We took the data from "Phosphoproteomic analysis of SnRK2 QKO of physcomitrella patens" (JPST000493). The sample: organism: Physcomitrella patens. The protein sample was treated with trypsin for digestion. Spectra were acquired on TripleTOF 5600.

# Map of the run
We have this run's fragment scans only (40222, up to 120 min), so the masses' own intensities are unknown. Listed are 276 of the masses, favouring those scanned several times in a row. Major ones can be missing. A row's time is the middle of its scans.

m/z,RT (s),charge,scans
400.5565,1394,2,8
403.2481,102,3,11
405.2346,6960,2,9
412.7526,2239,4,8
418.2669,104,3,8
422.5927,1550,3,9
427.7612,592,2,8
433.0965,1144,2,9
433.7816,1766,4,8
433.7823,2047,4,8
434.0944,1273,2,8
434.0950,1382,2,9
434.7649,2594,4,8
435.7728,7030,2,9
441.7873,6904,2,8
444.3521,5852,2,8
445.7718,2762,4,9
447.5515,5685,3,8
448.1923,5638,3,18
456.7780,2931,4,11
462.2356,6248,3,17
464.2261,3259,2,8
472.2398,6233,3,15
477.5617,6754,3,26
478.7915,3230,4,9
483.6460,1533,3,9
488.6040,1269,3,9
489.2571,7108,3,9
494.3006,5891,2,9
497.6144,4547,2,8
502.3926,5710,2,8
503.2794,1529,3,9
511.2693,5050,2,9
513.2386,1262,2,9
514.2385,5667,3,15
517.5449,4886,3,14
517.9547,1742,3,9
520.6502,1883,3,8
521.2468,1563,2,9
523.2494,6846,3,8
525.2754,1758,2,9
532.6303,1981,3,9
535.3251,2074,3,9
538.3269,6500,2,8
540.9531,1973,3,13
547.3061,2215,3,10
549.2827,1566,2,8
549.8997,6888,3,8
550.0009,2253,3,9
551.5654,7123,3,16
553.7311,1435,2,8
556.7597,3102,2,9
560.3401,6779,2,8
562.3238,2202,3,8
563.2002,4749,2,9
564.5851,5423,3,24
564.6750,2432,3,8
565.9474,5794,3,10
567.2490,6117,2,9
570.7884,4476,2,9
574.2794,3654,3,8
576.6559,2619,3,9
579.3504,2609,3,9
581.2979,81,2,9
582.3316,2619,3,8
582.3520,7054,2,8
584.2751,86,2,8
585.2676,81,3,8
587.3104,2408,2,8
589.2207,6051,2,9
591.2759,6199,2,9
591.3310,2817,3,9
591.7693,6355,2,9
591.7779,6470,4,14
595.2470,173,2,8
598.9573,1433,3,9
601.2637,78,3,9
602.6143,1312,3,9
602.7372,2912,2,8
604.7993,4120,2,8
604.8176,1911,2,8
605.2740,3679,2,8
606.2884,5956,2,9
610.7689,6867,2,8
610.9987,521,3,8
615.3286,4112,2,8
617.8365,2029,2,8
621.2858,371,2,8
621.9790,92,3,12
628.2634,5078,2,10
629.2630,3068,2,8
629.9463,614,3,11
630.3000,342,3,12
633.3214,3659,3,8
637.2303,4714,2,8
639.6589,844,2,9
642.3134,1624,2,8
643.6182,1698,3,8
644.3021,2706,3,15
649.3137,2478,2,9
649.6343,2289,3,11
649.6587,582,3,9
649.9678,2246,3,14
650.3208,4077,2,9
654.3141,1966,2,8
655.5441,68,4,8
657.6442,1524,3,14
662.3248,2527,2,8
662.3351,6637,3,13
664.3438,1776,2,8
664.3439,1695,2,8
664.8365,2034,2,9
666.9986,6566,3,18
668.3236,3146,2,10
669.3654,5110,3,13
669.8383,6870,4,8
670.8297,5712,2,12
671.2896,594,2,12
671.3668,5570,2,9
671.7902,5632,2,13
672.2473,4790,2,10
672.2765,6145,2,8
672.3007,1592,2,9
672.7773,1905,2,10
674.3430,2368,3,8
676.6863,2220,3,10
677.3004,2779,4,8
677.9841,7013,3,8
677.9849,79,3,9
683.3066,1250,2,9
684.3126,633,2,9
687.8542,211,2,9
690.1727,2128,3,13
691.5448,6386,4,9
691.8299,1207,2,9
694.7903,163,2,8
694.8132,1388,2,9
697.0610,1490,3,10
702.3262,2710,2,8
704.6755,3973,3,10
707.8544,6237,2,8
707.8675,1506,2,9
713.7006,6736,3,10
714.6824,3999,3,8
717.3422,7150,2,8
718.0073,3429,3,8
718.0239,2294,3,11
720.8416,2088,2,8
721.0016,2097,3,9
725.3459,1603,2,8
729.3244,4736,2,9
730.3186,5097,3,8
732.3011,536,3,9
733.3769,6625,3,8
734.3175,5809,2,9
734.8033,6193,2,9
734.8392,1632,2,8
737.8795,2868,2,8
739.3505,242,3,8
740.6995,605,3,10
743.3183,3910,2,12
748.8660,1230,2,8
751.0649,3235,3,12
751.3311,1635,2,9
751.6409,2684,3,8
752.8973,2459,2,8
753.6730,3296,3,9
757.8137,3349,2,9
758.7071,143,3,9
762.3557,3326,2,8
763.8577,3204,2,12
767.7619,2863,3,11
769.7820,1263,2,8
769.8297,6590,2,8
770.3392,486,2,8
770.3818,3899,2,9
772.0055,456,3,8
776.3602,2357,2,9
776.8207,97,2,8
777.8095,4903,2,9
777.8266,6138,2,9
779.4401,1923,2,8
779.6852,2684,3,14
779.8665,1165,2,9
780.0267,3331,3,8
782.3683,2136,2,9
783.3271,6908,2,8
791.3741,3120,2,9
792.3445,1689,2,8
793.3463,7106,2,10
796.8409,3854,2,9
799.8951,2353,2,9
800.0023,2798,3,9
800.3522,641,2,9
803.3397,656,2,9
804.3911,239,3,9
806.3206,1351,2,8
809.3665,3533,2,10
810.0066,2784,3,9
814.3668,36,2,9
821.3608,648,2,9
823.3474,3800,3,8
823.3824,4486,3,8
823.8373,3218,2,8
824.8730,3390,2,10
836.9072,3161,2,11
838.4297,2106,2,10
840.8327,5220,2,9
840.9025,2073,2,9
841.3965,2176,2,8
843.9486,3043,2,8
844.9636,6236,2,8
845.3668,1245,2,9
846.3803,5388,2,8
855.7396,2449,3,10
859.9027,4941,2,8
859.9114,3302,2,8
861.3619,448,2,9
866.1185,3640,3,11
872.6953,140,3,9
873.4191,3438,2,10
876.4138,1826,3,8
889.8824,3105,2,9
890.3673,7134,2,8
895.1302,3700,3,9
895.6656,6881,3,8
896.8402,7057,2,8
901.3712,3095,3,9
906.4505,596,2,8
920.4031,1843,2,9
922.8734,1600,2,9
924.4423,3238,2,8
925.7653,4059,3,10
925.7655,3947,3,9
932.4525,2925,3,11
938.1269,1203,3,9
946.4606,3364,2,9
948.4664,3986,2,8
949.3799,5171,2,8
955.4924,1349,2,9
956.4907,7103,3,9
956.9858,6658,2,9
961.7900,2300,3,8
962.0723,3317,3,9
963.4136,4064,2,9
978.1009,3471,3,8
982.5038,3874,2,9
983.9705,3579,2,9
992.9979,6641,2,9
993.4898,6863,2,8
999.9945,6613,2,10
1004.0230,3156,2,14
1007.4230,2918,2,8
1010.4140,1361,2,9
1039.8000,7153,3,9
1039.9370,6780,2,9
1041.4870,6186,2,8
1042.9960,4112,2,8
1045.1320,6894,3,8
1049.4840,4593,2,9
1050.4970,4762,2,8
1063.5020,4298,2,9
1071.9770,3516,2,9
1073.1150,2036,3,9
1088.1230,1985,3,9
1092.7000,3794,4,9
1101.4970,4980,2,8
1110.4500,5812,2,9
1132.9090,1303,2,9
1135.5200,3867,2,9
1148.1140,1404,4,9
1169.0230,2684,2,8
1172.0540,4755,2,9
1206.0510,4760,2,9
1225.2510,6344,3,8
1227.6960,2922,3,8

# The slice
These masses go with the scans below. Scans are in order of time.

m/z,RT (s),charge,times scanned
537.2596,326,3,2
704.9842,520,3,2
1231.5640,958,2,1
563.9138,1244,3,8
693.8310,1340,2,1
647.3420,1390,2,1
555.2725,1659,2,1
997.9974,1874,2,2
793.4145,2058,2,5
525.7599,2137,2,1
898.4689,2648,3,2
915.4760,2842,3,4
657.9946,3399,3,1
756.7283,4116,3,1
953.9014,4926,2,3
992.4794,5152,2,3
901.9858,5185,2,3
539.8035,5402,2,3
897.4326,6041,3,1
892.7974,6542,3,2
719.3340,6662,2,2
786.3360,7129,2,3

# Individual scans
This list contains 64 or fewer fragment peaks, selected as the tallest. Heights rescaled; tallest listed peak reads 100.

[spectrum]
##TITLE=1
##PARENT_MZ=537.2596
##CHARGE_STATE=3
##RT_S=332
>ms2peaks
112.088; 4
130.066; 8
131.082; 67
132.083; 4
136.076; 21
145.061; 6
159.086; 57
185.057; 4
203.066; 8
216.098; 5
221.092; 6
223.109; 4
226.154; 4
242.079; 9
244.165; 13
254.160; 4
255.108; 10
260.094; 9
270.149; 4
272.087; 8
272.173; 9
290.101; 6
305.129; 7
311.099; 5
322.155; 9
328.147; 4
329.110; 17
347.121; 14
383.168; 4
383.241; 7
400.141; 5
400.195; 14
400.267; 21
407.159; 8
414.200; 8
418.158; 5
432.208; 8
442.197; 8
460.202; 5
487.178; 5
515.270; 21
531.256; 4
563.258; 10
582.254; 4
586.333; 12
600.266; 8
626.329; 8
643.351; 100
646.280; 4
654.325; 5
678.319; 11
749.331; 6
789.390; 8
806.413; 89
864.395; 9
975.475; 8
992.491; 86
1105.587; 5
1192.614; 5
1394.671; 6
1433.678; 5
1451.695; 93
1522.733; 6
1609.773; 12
Annotation:
244.165	y2 +PK
400.267	y3 +R
586.333	y5 +AD
643.351	y6 +G
806.413	y7 +Y
992.491	y8 +W
1105.587	y9 +I
1192.614	y10 +S
654.325	y11²⁺ +D
1394.671	y12 +S
1451.695	y13 +G
1522.733	y14 +A
216.098	b3 +SAG
418.158	b5 +SD
226.154	y2-H2O
383.241	y3-NH3
626.329	y6-NH3
789.390	y7-NH3
975.475	y8-NH3
1433.678	y13-H2O
487.178	b6-H2O
600.266	b7-H2O
131.082	a2
531.256	precursor-H2O³⁺
1609.773	precursor
145.061	internal-GS
185.057	internal-SD-H2O
203.066	internal-SD
221.092	internal-YG
254.160	internal-RP
272.087	internal-SDS-H2O
290.101	internal-SDS
347.121	internal-GSDS
400.195	internal-GADR
407.159	internal-YGAD
112.088	immonium R-NH3
136.076	immonium Y
Interpretation: SAGSDSIWYGADRPK
Reliability: 0.99

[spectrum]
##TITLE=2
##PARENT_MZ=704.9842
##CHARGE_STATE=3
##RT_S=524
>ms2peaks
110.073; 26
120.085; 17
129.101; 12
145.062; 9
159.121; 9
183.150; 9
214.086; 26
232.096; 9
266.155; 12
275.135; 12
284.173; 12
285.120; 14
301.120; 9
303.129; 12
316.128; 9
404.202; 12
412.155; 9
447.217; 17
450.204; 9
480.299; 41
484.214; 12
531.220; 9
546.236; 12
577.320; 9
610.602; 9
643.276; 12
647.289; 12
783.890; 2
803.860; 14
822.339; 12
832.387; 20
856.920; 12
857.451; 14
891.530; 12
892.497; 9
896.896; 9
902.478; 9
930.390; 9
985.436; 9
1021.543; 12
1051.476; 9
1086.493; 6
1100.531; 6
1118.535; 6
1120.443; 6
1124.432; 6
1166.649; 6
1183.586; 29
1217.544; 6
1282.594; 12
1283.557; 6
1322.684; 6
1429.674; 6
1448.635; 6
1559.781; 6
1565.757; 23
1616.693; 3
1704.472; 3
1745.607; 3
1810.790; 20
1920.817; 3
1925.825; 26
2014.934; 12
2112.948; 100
Annotation:
284.173	y2 +HK
480.299	y4 +PV
647.289	y5 +S(ph)
1118.535	y10
803.860	y14²⁺
832.387	y15²⁺ +G
1810.790	y16 +F
145.062	b2 +SG
232.096	b3 +S
303.129	b4 +A
450.204	b5 +F
891.530	y9-H3PO4
1100.531	y10-H2O
1565.757	y15-H3PO4
856.920	y16-H3PO4²⁺
896.896	y16-H2O²⁺
214.086	b3-H2O
285.120	b4-H2O
1448.635	b15-H2O
275.135	a4
2112.948	precursor
110.073	immonium H
120.085	immonium F
Interpretation: SGSAFGSTHYESAALS(ph)PVHK
Reliability: 0.85

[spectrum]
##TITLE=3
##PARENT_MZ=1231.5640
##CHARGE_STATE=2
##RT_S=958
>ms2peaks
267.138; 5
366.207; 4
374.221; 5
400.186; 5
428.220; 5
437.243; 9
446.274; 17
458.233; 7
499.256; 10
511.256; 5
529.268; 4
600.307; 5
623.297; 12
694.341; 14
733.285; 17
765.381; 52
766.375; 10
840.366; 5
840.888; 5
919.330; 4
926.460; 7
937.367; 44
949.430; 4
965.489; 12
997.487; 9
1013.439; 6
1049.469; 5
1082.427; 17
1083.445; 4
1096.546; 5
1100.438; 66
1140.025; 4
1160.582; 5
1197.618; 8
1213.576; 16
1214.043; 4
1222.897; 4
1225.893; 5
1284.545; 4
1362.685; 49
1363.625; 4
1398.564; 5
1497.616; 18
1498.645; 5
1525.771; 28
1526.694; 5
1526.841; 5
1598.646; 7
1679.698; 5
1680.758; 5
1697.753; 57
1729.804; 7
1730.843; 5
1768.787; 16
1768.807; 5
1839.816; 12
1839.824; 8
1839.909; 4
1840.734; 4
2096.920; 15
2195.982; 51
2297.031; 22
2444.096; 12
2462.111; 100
Annotation:
267.138	y2 +TF
366.207	y3 +V
437.243	y4 +A
623.297	y6 +GE
694.341	y7 +A
765.381	y8 +A
965.489	y10 +TV
1362.685	y14
1525.771	y15 +Y
733.285	b8
937.367	b10 +GF
1100.438	b11 +Y
1284.545	b13 +PS
1398.564	b14 +N
1497.616	b15 +V
1697.753	b17 +TV
1768.787	b18 +A
1839.824	b19 +A
2096.920	b22 +GEA
2195.982	b23 +V
2297.031	b24 +T
1160.582	y12-H2O
1082.427	b11-H2O
2462.111	precursor
Interpretation: M(ox)GADDGGLGFYPSNVTVAAGEAVTF
Reliability: 0.99

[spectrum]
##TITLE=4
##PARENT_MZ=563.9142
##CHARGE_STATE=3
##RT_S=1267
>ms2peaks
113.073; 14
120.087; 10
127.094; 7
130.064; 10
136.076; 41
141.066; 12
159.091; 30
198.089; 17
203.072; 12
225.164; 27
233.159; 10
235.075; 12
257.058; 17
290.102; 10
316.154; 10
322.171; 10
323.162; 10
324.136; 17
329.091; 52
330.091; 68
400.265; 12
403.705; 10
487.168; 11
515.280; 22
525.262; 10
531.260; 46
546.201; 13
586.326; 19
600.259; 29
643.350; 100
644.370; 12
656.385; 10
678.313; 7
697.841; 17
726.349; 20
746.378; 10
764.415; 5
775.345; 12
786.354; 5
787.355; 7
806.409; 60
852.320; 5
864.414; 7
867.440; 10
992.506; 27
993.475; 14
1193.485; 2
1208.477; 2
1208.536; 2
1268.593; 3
Relative to scan 1, this peptide measures about 79.96 Da heavier. Recurring here: that scan's y3, y5, y6, y7 and y8.
Annotation:
400.265	y3 +RPK
586.326	y5 +AD
643.350	y6 +G
806.409	y7 +Y
403.705	y7²⁺
992.506	y8 +W
697.841	y12²⁺
726.349	y13²⁺ +G
141.066	b2-H3PO4
198.089	b3-H3PO4
600.259	b7-H3PO4
786.354	b8-H3PO4
531.260	precursor-H3PO4³⁺
136.076	immonium Y
159.091	immonium W
Interpretation: S(ph)AGSDSIWYGADRPK
Reliability: 0.99

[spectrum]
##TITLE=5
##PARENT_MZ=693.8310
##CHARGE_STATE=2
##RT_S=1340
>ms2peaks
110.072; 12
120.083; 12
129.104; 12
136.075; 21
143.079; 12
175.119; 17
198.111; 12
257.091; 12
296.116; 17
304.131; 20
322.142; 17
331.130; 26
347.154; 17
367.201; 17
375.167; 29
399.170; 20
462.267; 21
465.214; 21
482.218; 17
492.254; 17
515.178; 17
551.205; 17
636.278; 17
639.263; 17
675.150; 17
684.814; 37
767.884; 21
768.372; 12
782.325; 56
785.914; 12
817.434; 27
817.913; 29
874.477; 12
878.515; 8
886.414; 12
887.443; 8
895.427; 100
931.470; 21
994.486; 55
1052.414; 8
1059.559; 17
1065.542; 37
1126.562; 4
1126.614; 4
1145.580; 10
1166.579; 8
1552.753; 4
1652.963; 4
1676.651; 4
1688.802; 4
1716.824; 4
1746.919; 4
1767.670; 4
Annotation:
367.201	y3 +GYK
482.218	y4 +D
782.325	y7 +DNA
895.427	y8 +L
994.486	y9 +V
1065.542	y10 +A
1166.579	y11 +T
322.142	b3 +GYT
492.254	b5 +AV
129.104	y1-H2O
304.131	b3-H2O
375.167	b4-H2O
887.443	b9-H2O
684.814	precursor-H2O²⁺
136.075	immonium Y
Interpretation: GYTAVLDNADGYK
Reliability: 0.99

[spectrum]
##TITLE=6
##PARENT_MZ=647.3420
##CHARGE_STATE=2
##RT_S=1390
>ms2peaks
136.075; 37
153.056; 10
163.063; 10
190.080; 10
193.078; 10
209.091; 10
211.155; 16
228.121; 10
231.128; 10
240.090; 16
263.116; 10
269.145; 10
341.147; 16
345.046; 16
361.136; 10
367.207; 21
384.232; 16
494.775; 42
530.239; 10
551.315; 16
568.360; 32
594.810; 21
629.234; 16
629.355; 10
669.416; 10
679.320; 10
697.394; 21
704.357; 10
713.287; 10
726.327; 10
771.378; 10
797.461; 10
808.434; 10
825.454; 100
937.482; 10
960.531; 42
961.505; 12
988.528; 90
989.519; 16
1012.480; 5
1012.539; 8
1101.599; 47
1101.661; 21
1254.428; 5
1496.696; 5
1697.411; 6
Annotation:
193.078	y2 +SS
726.327	y6
384.232	b3 +RVQ
568.360	b5 +LA
697.394	b6 +E
825.454	b7 +Q
988.528	b8 +Y
1101.599	b9 +L
594.810	b10²⁺ +S
367.207	b3-NH3
808.434	b7-NH3
797.461	a7
136.075	immonium Y
Interpretation: RVQLAEQYLSS
Reliability: 0.99

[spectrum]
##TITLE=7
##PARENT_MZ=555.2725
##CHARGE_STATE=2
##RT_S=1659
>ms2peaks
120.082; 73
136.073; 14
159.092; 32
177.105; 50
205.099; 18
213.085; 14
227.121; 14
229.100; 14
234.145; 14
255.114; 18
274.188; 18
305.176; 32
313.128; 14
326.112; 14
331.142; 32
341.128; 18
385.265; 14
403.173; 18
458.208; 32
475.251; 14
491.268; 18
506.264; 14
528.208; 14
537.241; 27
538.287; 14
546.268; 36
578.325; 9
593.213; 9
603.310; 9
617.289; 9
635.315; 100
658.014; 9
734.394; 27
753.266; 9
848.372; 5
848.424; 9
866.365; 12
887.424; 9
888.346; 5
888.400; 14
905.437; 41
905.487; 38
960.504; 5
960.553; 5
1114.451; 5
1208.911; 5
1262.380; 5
Annotation:
234.145	y2 +SK
305.176	y3 +A
491.268	y4 +W
635.315	y6 +GS
734.394	y7 +V
848.424	y8 +N
905.437	y9 +G
205.099	b2 +GF
887.424	y9-H2O
458.208	b5-NH3
177.105	a2
546.268	precursor-H2O²⁺
313.128	internal-GSW-H2O
331.142	internal-GSW
120.082	immonium F
159.092	immonium W
Interpretation: GFGNVGSWASK
Reliability: 0.99

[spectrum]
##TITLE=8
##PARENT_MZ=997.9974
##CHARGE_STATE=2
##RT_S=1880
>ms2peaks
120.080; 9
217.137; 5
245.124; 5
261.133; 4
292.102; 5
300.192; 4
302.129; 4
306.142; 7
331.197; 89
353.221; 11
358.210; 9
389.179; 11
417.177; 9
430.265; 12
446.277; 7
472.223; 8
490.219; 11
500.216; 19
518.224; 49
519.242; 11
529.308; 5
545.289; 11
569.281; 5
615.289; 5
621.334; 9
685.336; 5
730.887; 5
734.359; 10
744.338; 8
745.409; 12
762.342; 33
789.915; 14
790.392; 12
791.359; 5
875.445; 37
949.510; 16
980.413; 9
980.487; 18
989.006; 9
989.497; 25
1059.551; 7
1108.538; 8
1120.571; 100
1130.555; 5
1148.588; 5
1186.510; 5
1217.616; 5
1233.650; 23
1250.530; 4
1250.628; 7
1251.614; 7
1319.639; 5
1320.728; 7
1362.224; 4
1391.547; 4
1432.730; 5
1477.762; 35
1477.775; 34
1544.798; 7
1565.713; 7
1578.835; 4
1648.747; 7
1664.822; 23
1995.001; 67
Annotation:
331.197	y3 +PSK
430.265	y4 +V
545.289	y5 +D
745.409	y7 +SL
949.510	y9 +GF
1120.571	y11 +GN
1233.650	y12 +I
1477.775	y14 +PF
1578.835	y15 +T
789.915	y15²⁺
417.177	b4
518.224	b5 +T
615.289	b6 +P
762.342	b7 +F
875.445	b8 +I
1565.713	b15
1664.822	b16 +V
730.887	y14-NH3²⁺
500.216	b5-H2O
744.338	b7-H2O
989.006	precursor-H2O²⁺
989.497	precursor-NH3²⁺
1995.001	precursor
120.080	immonium F
Interpretation: (pyro)-QTGFTPFIGNGFSLDVPSK
Reliability: 0.99

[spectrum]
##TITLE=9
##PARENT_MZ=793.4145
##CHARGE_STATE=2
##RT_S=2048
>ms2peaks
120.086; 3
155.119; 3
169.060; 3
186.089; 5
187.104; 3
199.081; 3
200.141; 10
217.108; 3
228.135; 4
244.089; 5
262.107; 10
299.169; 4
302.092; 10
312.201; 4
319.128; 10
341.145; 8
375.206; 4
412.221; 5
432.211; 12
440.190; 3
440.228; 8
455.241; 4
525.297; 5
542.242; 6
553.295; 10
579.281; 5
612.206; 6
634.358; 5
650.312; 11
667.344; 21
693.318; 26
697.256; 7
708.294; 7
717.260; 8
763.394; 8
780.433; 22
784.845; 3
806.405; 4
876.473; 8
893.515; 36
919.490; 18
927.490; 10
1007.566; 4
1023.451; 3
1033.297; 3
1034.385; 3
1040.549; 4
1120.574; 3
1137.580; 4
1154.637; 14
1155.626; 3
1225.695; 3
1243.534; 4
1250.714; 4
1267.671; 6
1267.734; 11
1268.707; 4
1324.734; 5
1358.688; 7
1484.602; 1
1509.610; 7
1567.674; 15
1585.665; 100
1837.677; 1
Annotation:
262.107	y2 +QD
319.128	y3 +G
432.211	y4 +I
579.281	y5 +F
693.318	y6 +N
806.405	y7 +I
919.490	y8 +L
1358.688	y12
228.135	b2 +NI
667.344	b6
780.433	b7 +L
893.515	b8 +I
1007.566	b9 +N
1154.637	b10 +F
1267.734	b11 +I
1324.734	b12 +G
244.089	y2-H2O
650.312	b6-NH3
763.394	b7-NH3
876.473	b8-NH3
1137.580	b10-NH3
200.141	a2
186.089	internal-GQ
341.145	internal-PEN
375.206	internal-INF
Interpretation: NIPENVLINFIGQD
Reliability: 0.99

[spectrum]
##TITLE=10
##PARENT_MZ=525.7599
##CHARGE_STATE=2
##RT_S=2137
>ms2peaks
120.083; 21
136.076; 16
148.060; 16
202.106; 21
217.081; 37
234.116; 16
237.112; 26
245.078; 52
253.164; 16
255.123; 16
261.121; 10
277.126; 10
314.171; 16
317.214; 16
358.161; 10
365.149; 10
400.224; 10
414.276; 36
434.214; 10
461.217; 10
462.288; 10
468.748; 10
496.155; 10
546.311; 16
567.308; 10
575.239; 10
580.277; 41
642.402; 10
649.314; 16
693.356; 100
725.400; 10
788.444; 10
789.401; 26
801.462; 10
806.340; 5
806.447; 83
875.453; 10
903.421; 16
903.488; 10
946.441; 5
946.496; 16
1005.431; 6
Annotation:
148.060	y1 +E
580.277	y4 +RFE
693.356	y5 +I
806.447	y6 +I
245.078	b2 +DE
358.161	b3 +I
314.171	b5²⁺ +IR
788.444	y6-H2O
789.401	y6-NH3
217.081	a2
120.083	immonium F
Interpretation: DEIIRFEE
Reliability: 0.98

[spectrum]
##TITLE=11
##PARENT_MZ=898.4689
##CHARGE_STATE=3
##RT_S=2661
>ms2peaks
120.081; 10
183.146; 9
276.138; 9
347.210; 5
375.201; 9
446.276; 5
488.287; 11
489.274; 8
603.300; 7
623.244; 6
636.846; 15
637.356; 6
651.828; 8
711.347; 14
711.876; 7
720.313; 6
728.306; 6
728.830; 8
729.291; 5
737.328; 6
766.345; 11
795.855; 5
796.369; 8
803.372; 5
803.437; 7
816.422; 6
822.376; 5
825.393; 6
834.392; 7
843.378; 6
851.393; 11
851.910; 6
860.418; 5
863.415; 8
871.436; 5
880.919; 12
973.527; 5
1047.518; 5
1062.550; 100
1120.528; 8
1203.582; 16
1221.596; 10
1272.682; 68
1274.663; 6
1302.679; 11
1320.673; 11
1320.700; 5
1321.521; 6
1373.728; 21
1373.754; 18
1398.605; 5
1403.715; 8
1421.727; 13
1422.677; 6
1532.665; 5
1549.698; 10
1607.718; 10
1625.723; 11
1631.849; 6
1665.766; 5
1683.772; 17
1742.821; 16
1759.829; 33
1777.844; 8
Annotation:
489.274	y4
1062.550	y9
1272.682	y11 +PI
636.846	y11²⁺
1373.728	y12 +T
276.138	b3 +AGF
375.201	b4 +V
488.287	b5 +L
1221.596	b12
1320.673	b13 +V
1421.727	b14 +T
1631.849	b16 +PI
1274.663	y23-NH3²⁺
860.418	b9-H2O
1203.582	b12-H2O
1302.679	b13-H2O
1403.715	b14-H2O
347.210	a4
120.081	immonium F
Interpretation: AGFVLDSSTLETVTPIPYDVVNDLK
Reliability: 0.90

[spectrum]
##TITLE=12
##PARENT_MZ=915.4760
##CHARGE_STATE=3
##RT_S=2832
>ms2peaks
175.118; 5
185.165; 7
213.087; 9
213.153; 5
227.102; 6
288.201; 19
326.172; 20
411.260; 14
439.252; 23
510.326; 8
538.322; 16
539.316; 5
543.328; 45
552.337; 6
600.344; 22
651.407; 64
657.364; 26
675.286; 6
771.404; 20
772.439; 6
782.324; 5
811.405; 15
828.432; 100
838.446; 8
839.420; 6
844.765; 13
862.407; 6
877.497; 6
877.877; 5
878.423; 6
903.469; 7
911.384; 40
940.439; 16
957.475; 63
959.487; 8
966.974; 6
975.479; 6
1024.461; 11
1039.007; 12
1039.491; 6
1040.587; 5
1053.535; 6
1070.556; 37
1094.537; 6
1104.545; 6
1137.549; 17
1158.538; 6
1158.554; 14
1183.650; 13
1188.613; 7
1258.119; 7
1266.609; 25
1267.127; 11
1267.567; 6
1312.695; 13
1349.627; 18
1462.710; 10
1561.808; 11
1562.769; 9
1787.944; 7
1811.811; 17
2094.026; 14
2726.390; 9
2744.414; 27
Annotation:
175.118	y1 +R
288.201	y2 +L
543.328	y5 +PGT
600.344	y6 +G
657.364	y7 +G
771.404	y8 +N
828.432	y9 +G
957.475	y10 +E
1070.556	y11 +L
1183.650	y12 +I
1312.695	y13 +E
2094.026	y20
538.322	b5
651.407	b6 +L
877.497	b8 +PE
1040.587	b9 +Y
1561.808	b14
1787.944	b16 +IL
811.405	y9-NH3
940.439	y10-NH3
1053.535	y11-NH3
1039.007	y20-NH3²⁺
1258.119	y24-NH3²⁺
185.165	a2
510.326	a5
2744.414	precursor
213.087	internal-PD
227.102	internal-PE
326.172	internal-LPD
439.252	internal-LPDL
Interpretation: VLPDLLPEYFSSAEILEGNGGPGTLR
Reliability: 0.99

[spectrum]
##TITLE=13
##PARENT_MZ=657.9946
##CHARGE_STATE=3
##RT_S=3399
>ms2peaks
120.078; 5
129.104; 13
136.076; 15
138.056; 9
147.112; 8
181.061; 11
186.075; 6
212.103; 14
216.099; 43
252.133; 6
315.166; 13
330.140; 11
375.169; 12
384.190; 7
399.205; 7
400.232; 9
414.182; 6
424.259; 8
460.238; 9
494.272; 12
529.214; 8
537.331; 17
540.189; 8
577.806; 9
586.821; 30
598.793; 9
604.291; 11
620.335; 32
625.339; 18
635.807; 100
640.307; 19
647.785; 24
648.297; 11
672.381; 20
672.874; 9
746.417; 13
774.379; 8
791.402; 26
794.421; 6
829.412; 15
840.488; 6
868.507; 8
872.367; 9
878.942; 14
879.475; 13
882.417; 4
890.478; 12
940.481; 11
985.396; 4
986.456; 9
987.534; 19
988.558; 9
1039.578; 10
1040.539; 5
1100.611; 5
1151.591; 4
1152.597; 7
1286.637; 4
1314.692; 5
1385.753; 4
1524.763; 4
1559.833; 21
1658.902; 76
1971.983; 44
Annotation:
147.112	y1 +K
620.335	y5
791.402	y7 +GN
890.478	y8 +V
987.534	y9 +P
494.272	y9²⁺
1100.611	y10 +L
672.381	y12²⁺ +SR
829.412	y14²⁺ +S(ph)F
878.942	y15²⁺ +V
216.099	b2 +SQ
315.166	b3 +V
872.367	b7
129.104	y1-H2O
1559.833	y14-H3PO4
1658.902	y15-H3PO4
384.190	b4-H3PO4
774.379	b7-H3PO4
625.339	precursor-H3PO4³⁺
1971.983	precursor
212.103	internal-NP
375.169	internal-PNY
120.078	immonium F
136.076	immonium Y
Interpretation: SQVS(ph)FSRLPVGNPNYVK
Reliability: 0.90
Also possible: SQVSFS(ph)RLPVGNPNYVK - 0.05

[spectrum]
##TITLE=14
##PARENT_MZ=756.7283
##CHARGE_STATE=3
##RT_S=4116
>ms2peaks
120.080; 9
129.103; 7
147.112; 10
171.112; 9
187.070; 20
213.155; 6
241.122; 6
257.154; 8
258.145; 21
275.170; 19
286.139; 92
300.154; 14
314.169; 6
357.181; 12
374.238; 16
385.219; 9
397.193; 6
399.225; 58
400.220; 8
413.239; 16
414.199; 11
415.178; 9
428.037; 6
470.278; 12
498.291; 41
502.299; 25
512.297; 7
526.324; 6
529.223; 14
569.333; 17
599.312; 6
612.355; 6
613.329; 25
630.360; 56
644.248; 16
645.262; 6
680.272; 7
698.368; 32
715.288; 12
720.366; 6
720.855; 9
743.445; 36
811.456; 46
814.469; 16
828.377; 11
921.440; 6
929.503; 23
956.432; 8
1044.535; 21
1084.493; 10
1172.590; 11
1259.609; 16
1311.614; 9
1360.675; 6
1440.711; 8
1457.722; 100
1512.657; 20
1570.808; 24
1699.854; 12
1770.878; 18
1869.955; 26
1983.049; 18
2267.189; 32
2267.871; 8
Annotation:
147.112	y1 +K
275.170	y2 +Q
374.238	y3 +V
502.299	y4 +Q
630.360	y5 +Q
743.445	y6 +I
814.469	y7 +A
929.503	y8 +D
1044.535	y9 +D
1172.590	y10 +Q
1259.609	y11 +S
1360.675	y12 +T
1457.722	y13 +P
1570.808	y14 +L
1699.854	y15 +E
1770.878	y16 +A
1869.955	y17 +V
1983.049	y18 +I
187.070	b2 +DA
286.139	b3 +V
399.225	b4 +I
498.291	b5 +V
569.333	b6 +A
698.368	b7 +E
811.456	b8 +L
129.103	y1-H2O
613.329	y5-NH3
1440.711	y13-NH3
720.366	y13-H2O²⁺
720.855	y13-NH3²⁺
258.145	a3
171.112	internal-AV
300.154	internal-VAE
314.169	internal-AEL
413.239	internal-IVAE
414.199	internal-PTSQ
529.223	internal-PTSQD
644.248	internal-PTSQDD
Interpretation: DAVIVAELPTSQDDAIQQVQK
Reliability: 0.99

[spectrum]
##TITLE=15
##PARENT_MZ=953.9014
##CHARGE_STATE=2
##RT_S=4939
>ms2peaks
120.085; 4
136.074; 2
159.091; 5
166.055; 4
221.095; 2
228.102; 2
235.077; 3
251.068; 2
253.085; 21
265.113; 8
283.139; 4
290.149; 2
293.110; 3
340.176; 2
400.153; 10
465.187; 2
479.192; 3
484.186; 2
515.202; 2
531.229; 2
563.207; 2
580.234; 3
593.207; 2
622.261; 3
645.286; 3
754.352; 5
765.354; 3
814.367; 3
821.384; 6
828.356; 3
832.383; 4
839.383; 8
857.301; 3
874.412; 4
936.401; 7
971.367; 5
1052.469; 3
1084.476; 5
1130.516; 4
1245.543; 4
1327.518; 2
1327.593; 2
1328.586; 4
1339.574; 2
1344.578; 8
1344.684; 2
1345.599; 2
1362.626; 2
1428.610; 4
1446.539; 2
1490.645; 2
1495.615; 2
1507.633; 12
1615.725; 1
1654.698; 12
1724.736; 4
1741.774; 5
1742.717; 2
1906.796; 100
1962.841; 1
Annotation:
166.055	y1 +M(ox)
253.085	y2 +S
400.153	y3 +F
563.207	y4 +Y
1084.476	y9
1428.610	y13
293.110	b2 +YE
479.192	b3 +W
580.234	b4 +T
936.401	b8
1344.578	b12
1507.633	b13 +Y
1654.698	b14 +F
1741.774	b15 +S
235.077	y2-H2O
1906.796	precursor
136.074	immonium Y
159.091	immonium W
Interpretation: YEWTGGEIGHDVYFSM(ox)
Reliability: 0.99

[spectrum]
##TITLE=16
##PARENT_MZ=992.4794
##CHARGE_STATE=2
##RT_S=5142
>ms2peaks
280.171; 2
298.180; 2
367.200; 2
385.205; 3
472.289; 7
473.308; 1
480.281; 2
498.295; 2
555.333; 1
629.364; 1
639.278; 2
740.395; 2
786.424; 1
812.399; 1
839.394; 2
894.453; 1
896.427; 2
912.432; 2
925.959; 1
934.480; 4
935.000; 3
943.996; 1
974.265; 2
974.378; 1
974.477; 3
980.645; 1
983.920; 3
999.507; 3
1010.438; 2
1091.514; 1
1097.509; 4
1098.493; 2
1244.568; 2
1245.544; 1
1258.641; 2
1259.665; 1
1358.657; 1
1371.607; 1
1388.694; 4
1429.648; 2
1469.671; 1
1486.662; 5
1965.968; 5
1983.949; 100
Annotation:
472.289	y4
639.278	y5 +S(ph)
839.394	y7 +LS
896.427	y8 +G
1097.509	y10 +SN
1244.568	y11 +F
1429.648	y13 +GQ
1486.662	y14 +G
298.180	b3 +SPL
385.205	b4 +S
498.295	b5 +I
740.395	b8 +GGQ
974.477	b10 +FS
1258.641	b13 +NGL
999.507	y10-H3PO4
1388.694	y14-H3PO4
1469.671	y14-NH3
280.171	b3-H2O
367.200	b4-H2O
480.281	b5-H2O
1983.949	precursor
Interpretation: SPLSIGGQFSNGLSS(ph)PSLR
Reliability: 0.95

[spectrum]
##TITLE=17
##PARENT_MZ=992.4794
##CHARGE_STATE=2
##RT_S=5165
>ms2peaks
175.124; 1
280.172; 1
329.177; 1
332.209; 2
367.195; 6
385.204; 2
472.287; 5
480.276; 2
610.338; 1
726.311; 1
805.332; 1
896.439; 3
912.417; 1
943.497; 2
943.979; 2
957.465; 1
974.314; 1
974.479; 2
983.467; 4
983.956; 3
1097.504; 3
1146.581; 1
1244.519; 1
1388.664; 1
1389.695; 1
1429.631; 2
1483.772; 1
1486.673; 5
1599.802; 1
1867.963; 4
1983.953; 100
The same precursor as scan 16 and at about the same time. Recurring here: that scan's b4, b10, y4, y8, y10, y13 and y14.
Annotation:
472.287	y4
726.311	y6 +SS(ph)
896.439	y8 +GL
1097.504	y10 +SN
1429.631	y13 +GQF
1486.673	y14 +G
385.204	b4
974.479	b10
1146.581	y11-H3PO4
1388.664	y14-H3PO4
367.195	b4-H2O
480.276	b5-H2O
957.465	b10-NH3
943.497	precursor-H3PO4²⁺
983.467	precursor-H2O²⁺
983.956	precursor-NH3²⁺
1983.953	precursor
Interpretation: SPLSIGGQFSNGLSS(ph)PSLR
Reliability: 0.80
Also possible: SPLSIGGQFSNGLS(ph)SPSLR - 0.15

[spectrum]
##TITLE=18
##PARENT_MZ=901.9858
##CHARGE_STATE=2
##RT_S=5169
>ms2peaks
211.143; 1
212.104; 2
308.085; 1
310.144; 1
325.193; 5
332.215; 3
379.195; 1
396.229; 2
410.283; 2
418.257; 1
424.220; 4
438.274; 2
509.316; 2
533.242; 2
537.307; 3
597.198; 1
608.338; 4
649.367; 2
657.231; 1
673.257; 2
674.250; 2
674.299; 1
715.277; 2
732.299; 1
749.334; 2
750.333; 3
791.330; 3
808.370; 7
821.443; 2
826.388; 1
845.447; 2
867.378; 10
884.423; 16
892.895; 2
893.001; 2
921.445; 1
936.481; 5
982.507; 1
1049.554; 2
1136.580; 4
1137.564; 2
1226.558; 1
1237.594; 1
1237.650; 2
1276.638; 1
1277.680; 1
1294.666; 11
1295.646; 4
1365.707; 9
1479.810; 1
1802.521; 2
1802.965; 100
Annotation:
424.220	y4
537.307	y5 +L
608.338	y6 +A
821.443	y8 +NV
936.481	y9 +D
1049.554	y10 +I
1136.580	y11 +S
1237.650	y12 +T
1294.666	y13 +G
1365.707	y14 +A
845.447	y17²⁺ +PNL
211.143	b2 +LP
325.193	b3 +N
438.274	b4 +L
509.316	b5 +A
982.507	b10
1276.638	y13-H2O
649.367	b7-H2O
1802.965	precursor
Interpretation: LPNLAGTSIDNVALGGYK
Reliability: 0.99

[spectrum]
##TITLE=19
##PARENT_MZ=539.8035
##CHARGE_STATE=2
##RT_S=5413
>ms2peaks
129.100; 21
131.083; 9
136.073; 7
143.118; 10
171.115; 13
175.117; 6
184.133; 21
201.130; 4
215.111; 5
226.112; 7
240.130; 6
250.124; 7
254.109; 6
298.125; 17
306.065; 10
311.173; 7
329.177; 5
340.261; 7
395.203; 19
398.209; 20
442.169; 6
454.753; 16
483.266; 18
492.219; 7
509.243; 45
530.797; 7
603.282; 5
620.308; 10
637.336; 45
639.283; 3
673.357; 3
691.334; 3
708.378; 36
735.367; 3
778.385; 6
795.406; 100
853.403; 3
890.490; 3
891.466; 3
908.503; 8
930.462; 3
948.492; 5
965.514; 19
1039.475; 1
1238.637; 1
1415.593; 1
Annotation:
175.117	y1 +R
395.203	y3 +YG
509.243	y4 +N
637.336	y5 +K
708.378	y6 +A
795.406	y7 +S
398.209	y7²⁺
908.503	y8 +L
454.753	y8²⁺
965.514	y9 +G
483.266	y9²⁺
171.115	b2 +LG
215.111	y2-NH3
492.219	y4-NH3
620.308	y5-NH3
778.385	y7-NH3
890.490	y8-H2O
891.466	y8-NH3
948.492	y9-NH3
143.118	a2
530.797	precursor-H2O²⁺
136.073	immonium Y
Interpretation: LGLSAKNYGR
Reliability: 0.99

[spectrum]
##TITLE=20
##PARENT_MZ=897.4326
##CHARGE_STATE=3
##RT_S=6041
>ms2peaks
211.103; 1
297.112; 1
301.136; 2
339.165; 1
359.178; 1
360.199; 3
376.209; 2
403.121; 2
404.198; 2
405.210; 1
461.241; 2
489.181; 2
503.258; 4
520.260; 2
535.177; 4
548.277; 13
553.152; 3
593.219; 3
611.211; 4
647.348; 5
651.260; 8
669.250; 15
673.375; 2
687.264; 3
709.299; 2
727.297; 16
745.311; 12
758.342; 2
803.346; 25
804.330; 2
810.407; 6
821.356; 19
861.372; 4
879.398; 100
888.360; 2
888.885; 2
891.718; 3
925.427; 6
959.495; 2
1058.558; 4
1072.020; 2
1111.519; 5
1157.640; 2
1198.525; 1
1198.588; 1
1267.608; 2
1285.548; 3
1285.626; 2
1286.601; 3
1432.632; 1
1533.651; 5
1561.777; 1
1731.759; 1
Annotation:
360.199	y3 +GQR
461.241	y4 +T
548.277	y5 +S
647.348	y6 +V
810.407	y7 +Y
925.427	y8 +D
1111.519	y9 +W
1198.525	y10 +S
1432.632	y12 +M(ox)S
1533.651	y13 +T
404.198	b4
503.258	b5 +V
673.375	b7 +GL
959.495	b10 +GTQ
1058.558	b11 +V
1157.640	b12 +V
758.342	y13-H2O²⁺
1561.777	b16-H2O
Interpretation: FQGAVGLGTQVVTM(ox)SSWDYVSTGQR
Reliability: 0.99

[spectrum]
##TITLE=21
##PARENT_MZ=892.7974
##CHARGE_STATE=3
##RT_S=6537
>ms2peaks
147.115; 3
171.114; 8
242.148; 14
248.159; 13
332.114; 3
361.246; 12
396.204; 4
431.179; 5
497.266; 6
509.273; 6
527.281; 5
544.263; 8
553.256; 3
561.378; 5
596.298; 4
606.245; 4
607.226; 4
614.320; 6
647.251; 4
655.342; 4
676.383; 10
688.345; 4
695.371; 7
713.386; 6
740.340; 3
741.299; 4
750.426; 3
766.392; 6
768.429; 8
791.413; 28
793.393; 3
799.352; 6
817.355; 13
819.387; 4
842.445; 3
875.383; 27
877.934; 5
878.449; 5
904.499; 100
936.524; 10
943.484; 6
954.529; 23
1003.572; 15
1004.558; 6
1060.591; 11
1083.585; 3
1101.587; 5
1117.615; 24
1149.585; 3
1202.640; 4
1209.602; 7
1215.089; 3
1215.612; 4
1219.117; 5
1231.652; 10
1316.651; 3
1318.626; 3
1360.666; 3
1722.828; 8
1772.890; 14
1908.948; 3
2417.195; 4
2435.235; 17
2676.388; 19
Annotation:
147.115	y1 +K
248.159	y2 +T
361.246	y3 +I
676.383	y6 +DTV
791.413	y7 +D
396.204	y7²⁺
904.499	y8 +I
1003.572	y9 +V
1060.591	y10 +G
1117.615	y11 +G
1231.652	y12 +N
1722.828	y16
1908.948	y18 +SV
2435.235	y24
171.114	b2 +GL
242.148	b3 +A
497.266	b6 +PGT
655.342	b8 +GT
768.429	b9 +L
954.529	b11 +SV
1101.587	b12 +F
1202.640	b13 +T
1772.890	b19
2417.195	y24-H2O
1209.602	y24-NH3²⁺
750.426	b9-H2O
936.524	b11-H2O
1083.585	b12-H2O
2676.388	precursor
431.179	internal-DDTV
527.281	internal-PGTGTL
Interpretation: GLAPGTGTLSVFTNENGGVIDDTVITK
Reliability: 0.99

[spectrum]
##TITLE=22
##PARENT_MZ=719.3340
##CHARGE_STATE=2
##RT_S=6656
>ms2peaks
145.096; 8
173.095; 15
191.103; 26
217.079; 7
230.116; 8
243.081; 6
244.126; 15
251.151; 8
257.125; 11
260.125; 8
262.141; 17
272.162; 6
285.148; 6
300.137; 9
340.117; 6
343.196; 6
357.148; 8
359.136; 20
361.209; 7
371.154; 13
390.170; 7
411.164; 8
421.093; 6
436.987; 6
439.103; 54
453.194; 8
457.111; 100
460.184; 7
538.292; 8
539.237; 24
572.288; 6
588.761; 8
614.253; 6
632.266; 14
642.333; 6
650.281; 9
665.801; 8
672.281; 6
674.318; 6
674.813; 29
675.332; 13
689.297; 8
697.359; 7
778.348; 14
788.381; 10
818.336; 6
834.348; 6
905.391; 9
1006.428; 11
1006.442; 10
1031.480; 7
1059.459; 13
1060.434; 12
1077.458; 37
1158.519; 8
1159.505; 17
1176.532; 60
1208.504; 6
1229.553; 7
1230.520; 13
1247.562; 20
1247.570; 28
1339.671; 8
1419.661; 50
Annotation:
191.103	y2 +TA
262.141	y3 +A
361.209	y4 +V
788.381	y8
173.095	b2 +TA
260.125	b3 +S
650.281	b7
778.348	b8 +Q
1006.428	b10 +NN
1077.458	b11 +A
1176.532	b12 +V
1247.562	b13 +A
244.126	y3-H2O
343.196	y4-H2O
642.333	y7-H2O
1031.480	y11-H2O
371.154	b4-H2O
632.266	b7-H2O
1059.459	b11-H2O
1060.434	b11-NH3
1158.519	b12-H2O
1159.505	b12-NH3
1229.553	b13-H2O
145.096	a2
272.162	internal-VAT
Interpretation: TASEGGFQNNAVATA
Reliability: 0.99

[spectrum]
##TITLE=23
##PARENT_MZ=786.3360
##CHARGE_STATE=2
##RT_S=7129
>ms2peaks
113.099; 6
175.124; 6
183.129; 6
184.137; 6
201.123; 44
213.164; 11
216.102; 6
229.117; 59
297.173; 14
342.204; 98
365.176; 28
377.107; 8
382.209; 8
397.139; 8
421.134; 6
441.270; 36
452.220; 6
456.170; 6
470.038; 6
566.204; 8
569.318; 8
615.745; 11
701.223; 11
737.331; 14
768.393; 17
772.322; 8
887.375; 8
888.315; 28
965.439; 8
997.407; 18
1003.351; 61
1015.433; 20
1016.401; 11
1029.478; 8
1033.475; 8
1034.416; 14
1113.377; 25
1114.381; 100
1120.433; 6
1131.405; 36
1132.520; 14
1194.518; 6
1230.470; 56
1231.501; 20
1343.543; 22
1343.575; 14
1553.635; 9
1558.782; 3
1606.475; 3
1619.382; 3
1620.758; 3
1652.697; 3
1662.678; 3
Annotation:
888.315	y7
1003.351	y8 +D
1131.405	y9 +Q
566.204	y9²⁺
1230.470	y10 +V
615.745	y10²⁺
1343.543	y11 +L
229.117	b2 +DI
342.204	b3 +L
441.270	b4 +V
569.318	b5 +Q
1113.377	y9-H2O
1114.381	y9-NH3
768.393	b7-NH3
201.123	a2
Interpretation: DILVQDTEC(cam)SS(ph)PK
Reliability: 0.75
Also possible: DILVQDTEC(cam)S(ph)SPK - 0.15

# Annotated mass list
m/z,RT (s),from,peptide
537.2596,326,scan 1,SAGSDSIWYGADRPK
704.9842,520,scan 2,SGSAFGSTHYESAALS(ph)PVHK
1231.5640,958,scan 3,M(ox)GADDGGLGFYPSNVTVAAGEAVTF
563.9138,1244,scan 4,S(ph)AGSDSIWYGADRPK
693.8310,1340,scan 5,GYTAVLDNADGYK
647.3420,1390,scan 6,RVQLAEQYLSS
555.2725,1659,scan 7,GFGNVGSWASK
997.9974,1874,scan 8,(pyro)-QTGFTPFIGNGFSLDVPSK
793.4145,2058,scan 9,NIPENVLINFIGQD
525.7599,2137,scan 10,DEIIRFEE
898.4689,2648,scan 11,AGFVLDSSTLETVTPIPYDVVNDLK
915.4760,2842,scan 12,VLPDLLPEYFSSAEILEGNGGPGTLR
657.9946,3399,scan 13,SQVS(ph)FSRLPVGNPNYVK (site uncertain)
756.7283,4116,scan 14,DAVIVAELPTSQDDAIQQVQK
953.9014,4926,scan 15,YEWTGGEIGHDVYFSM(ox)
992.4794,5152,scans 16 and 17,SPLSIGGQFSNGLSS(ph)PSLR
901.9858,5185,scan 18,LPNLAGTSIDNVALGGYK
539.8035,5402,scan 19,LGLSAKNYGR
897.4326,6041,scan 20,FQGAVGLGTQVVTM(ox)SSWDYVSTGQR
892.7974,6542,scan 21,GLAPGTGTLSVFTNENGGVIDDTVITK
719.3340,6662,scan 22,TASEGGFQNNAVATA
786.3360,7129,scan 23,DILVQDTEC(cam)SS(ph)PK (site uncertain)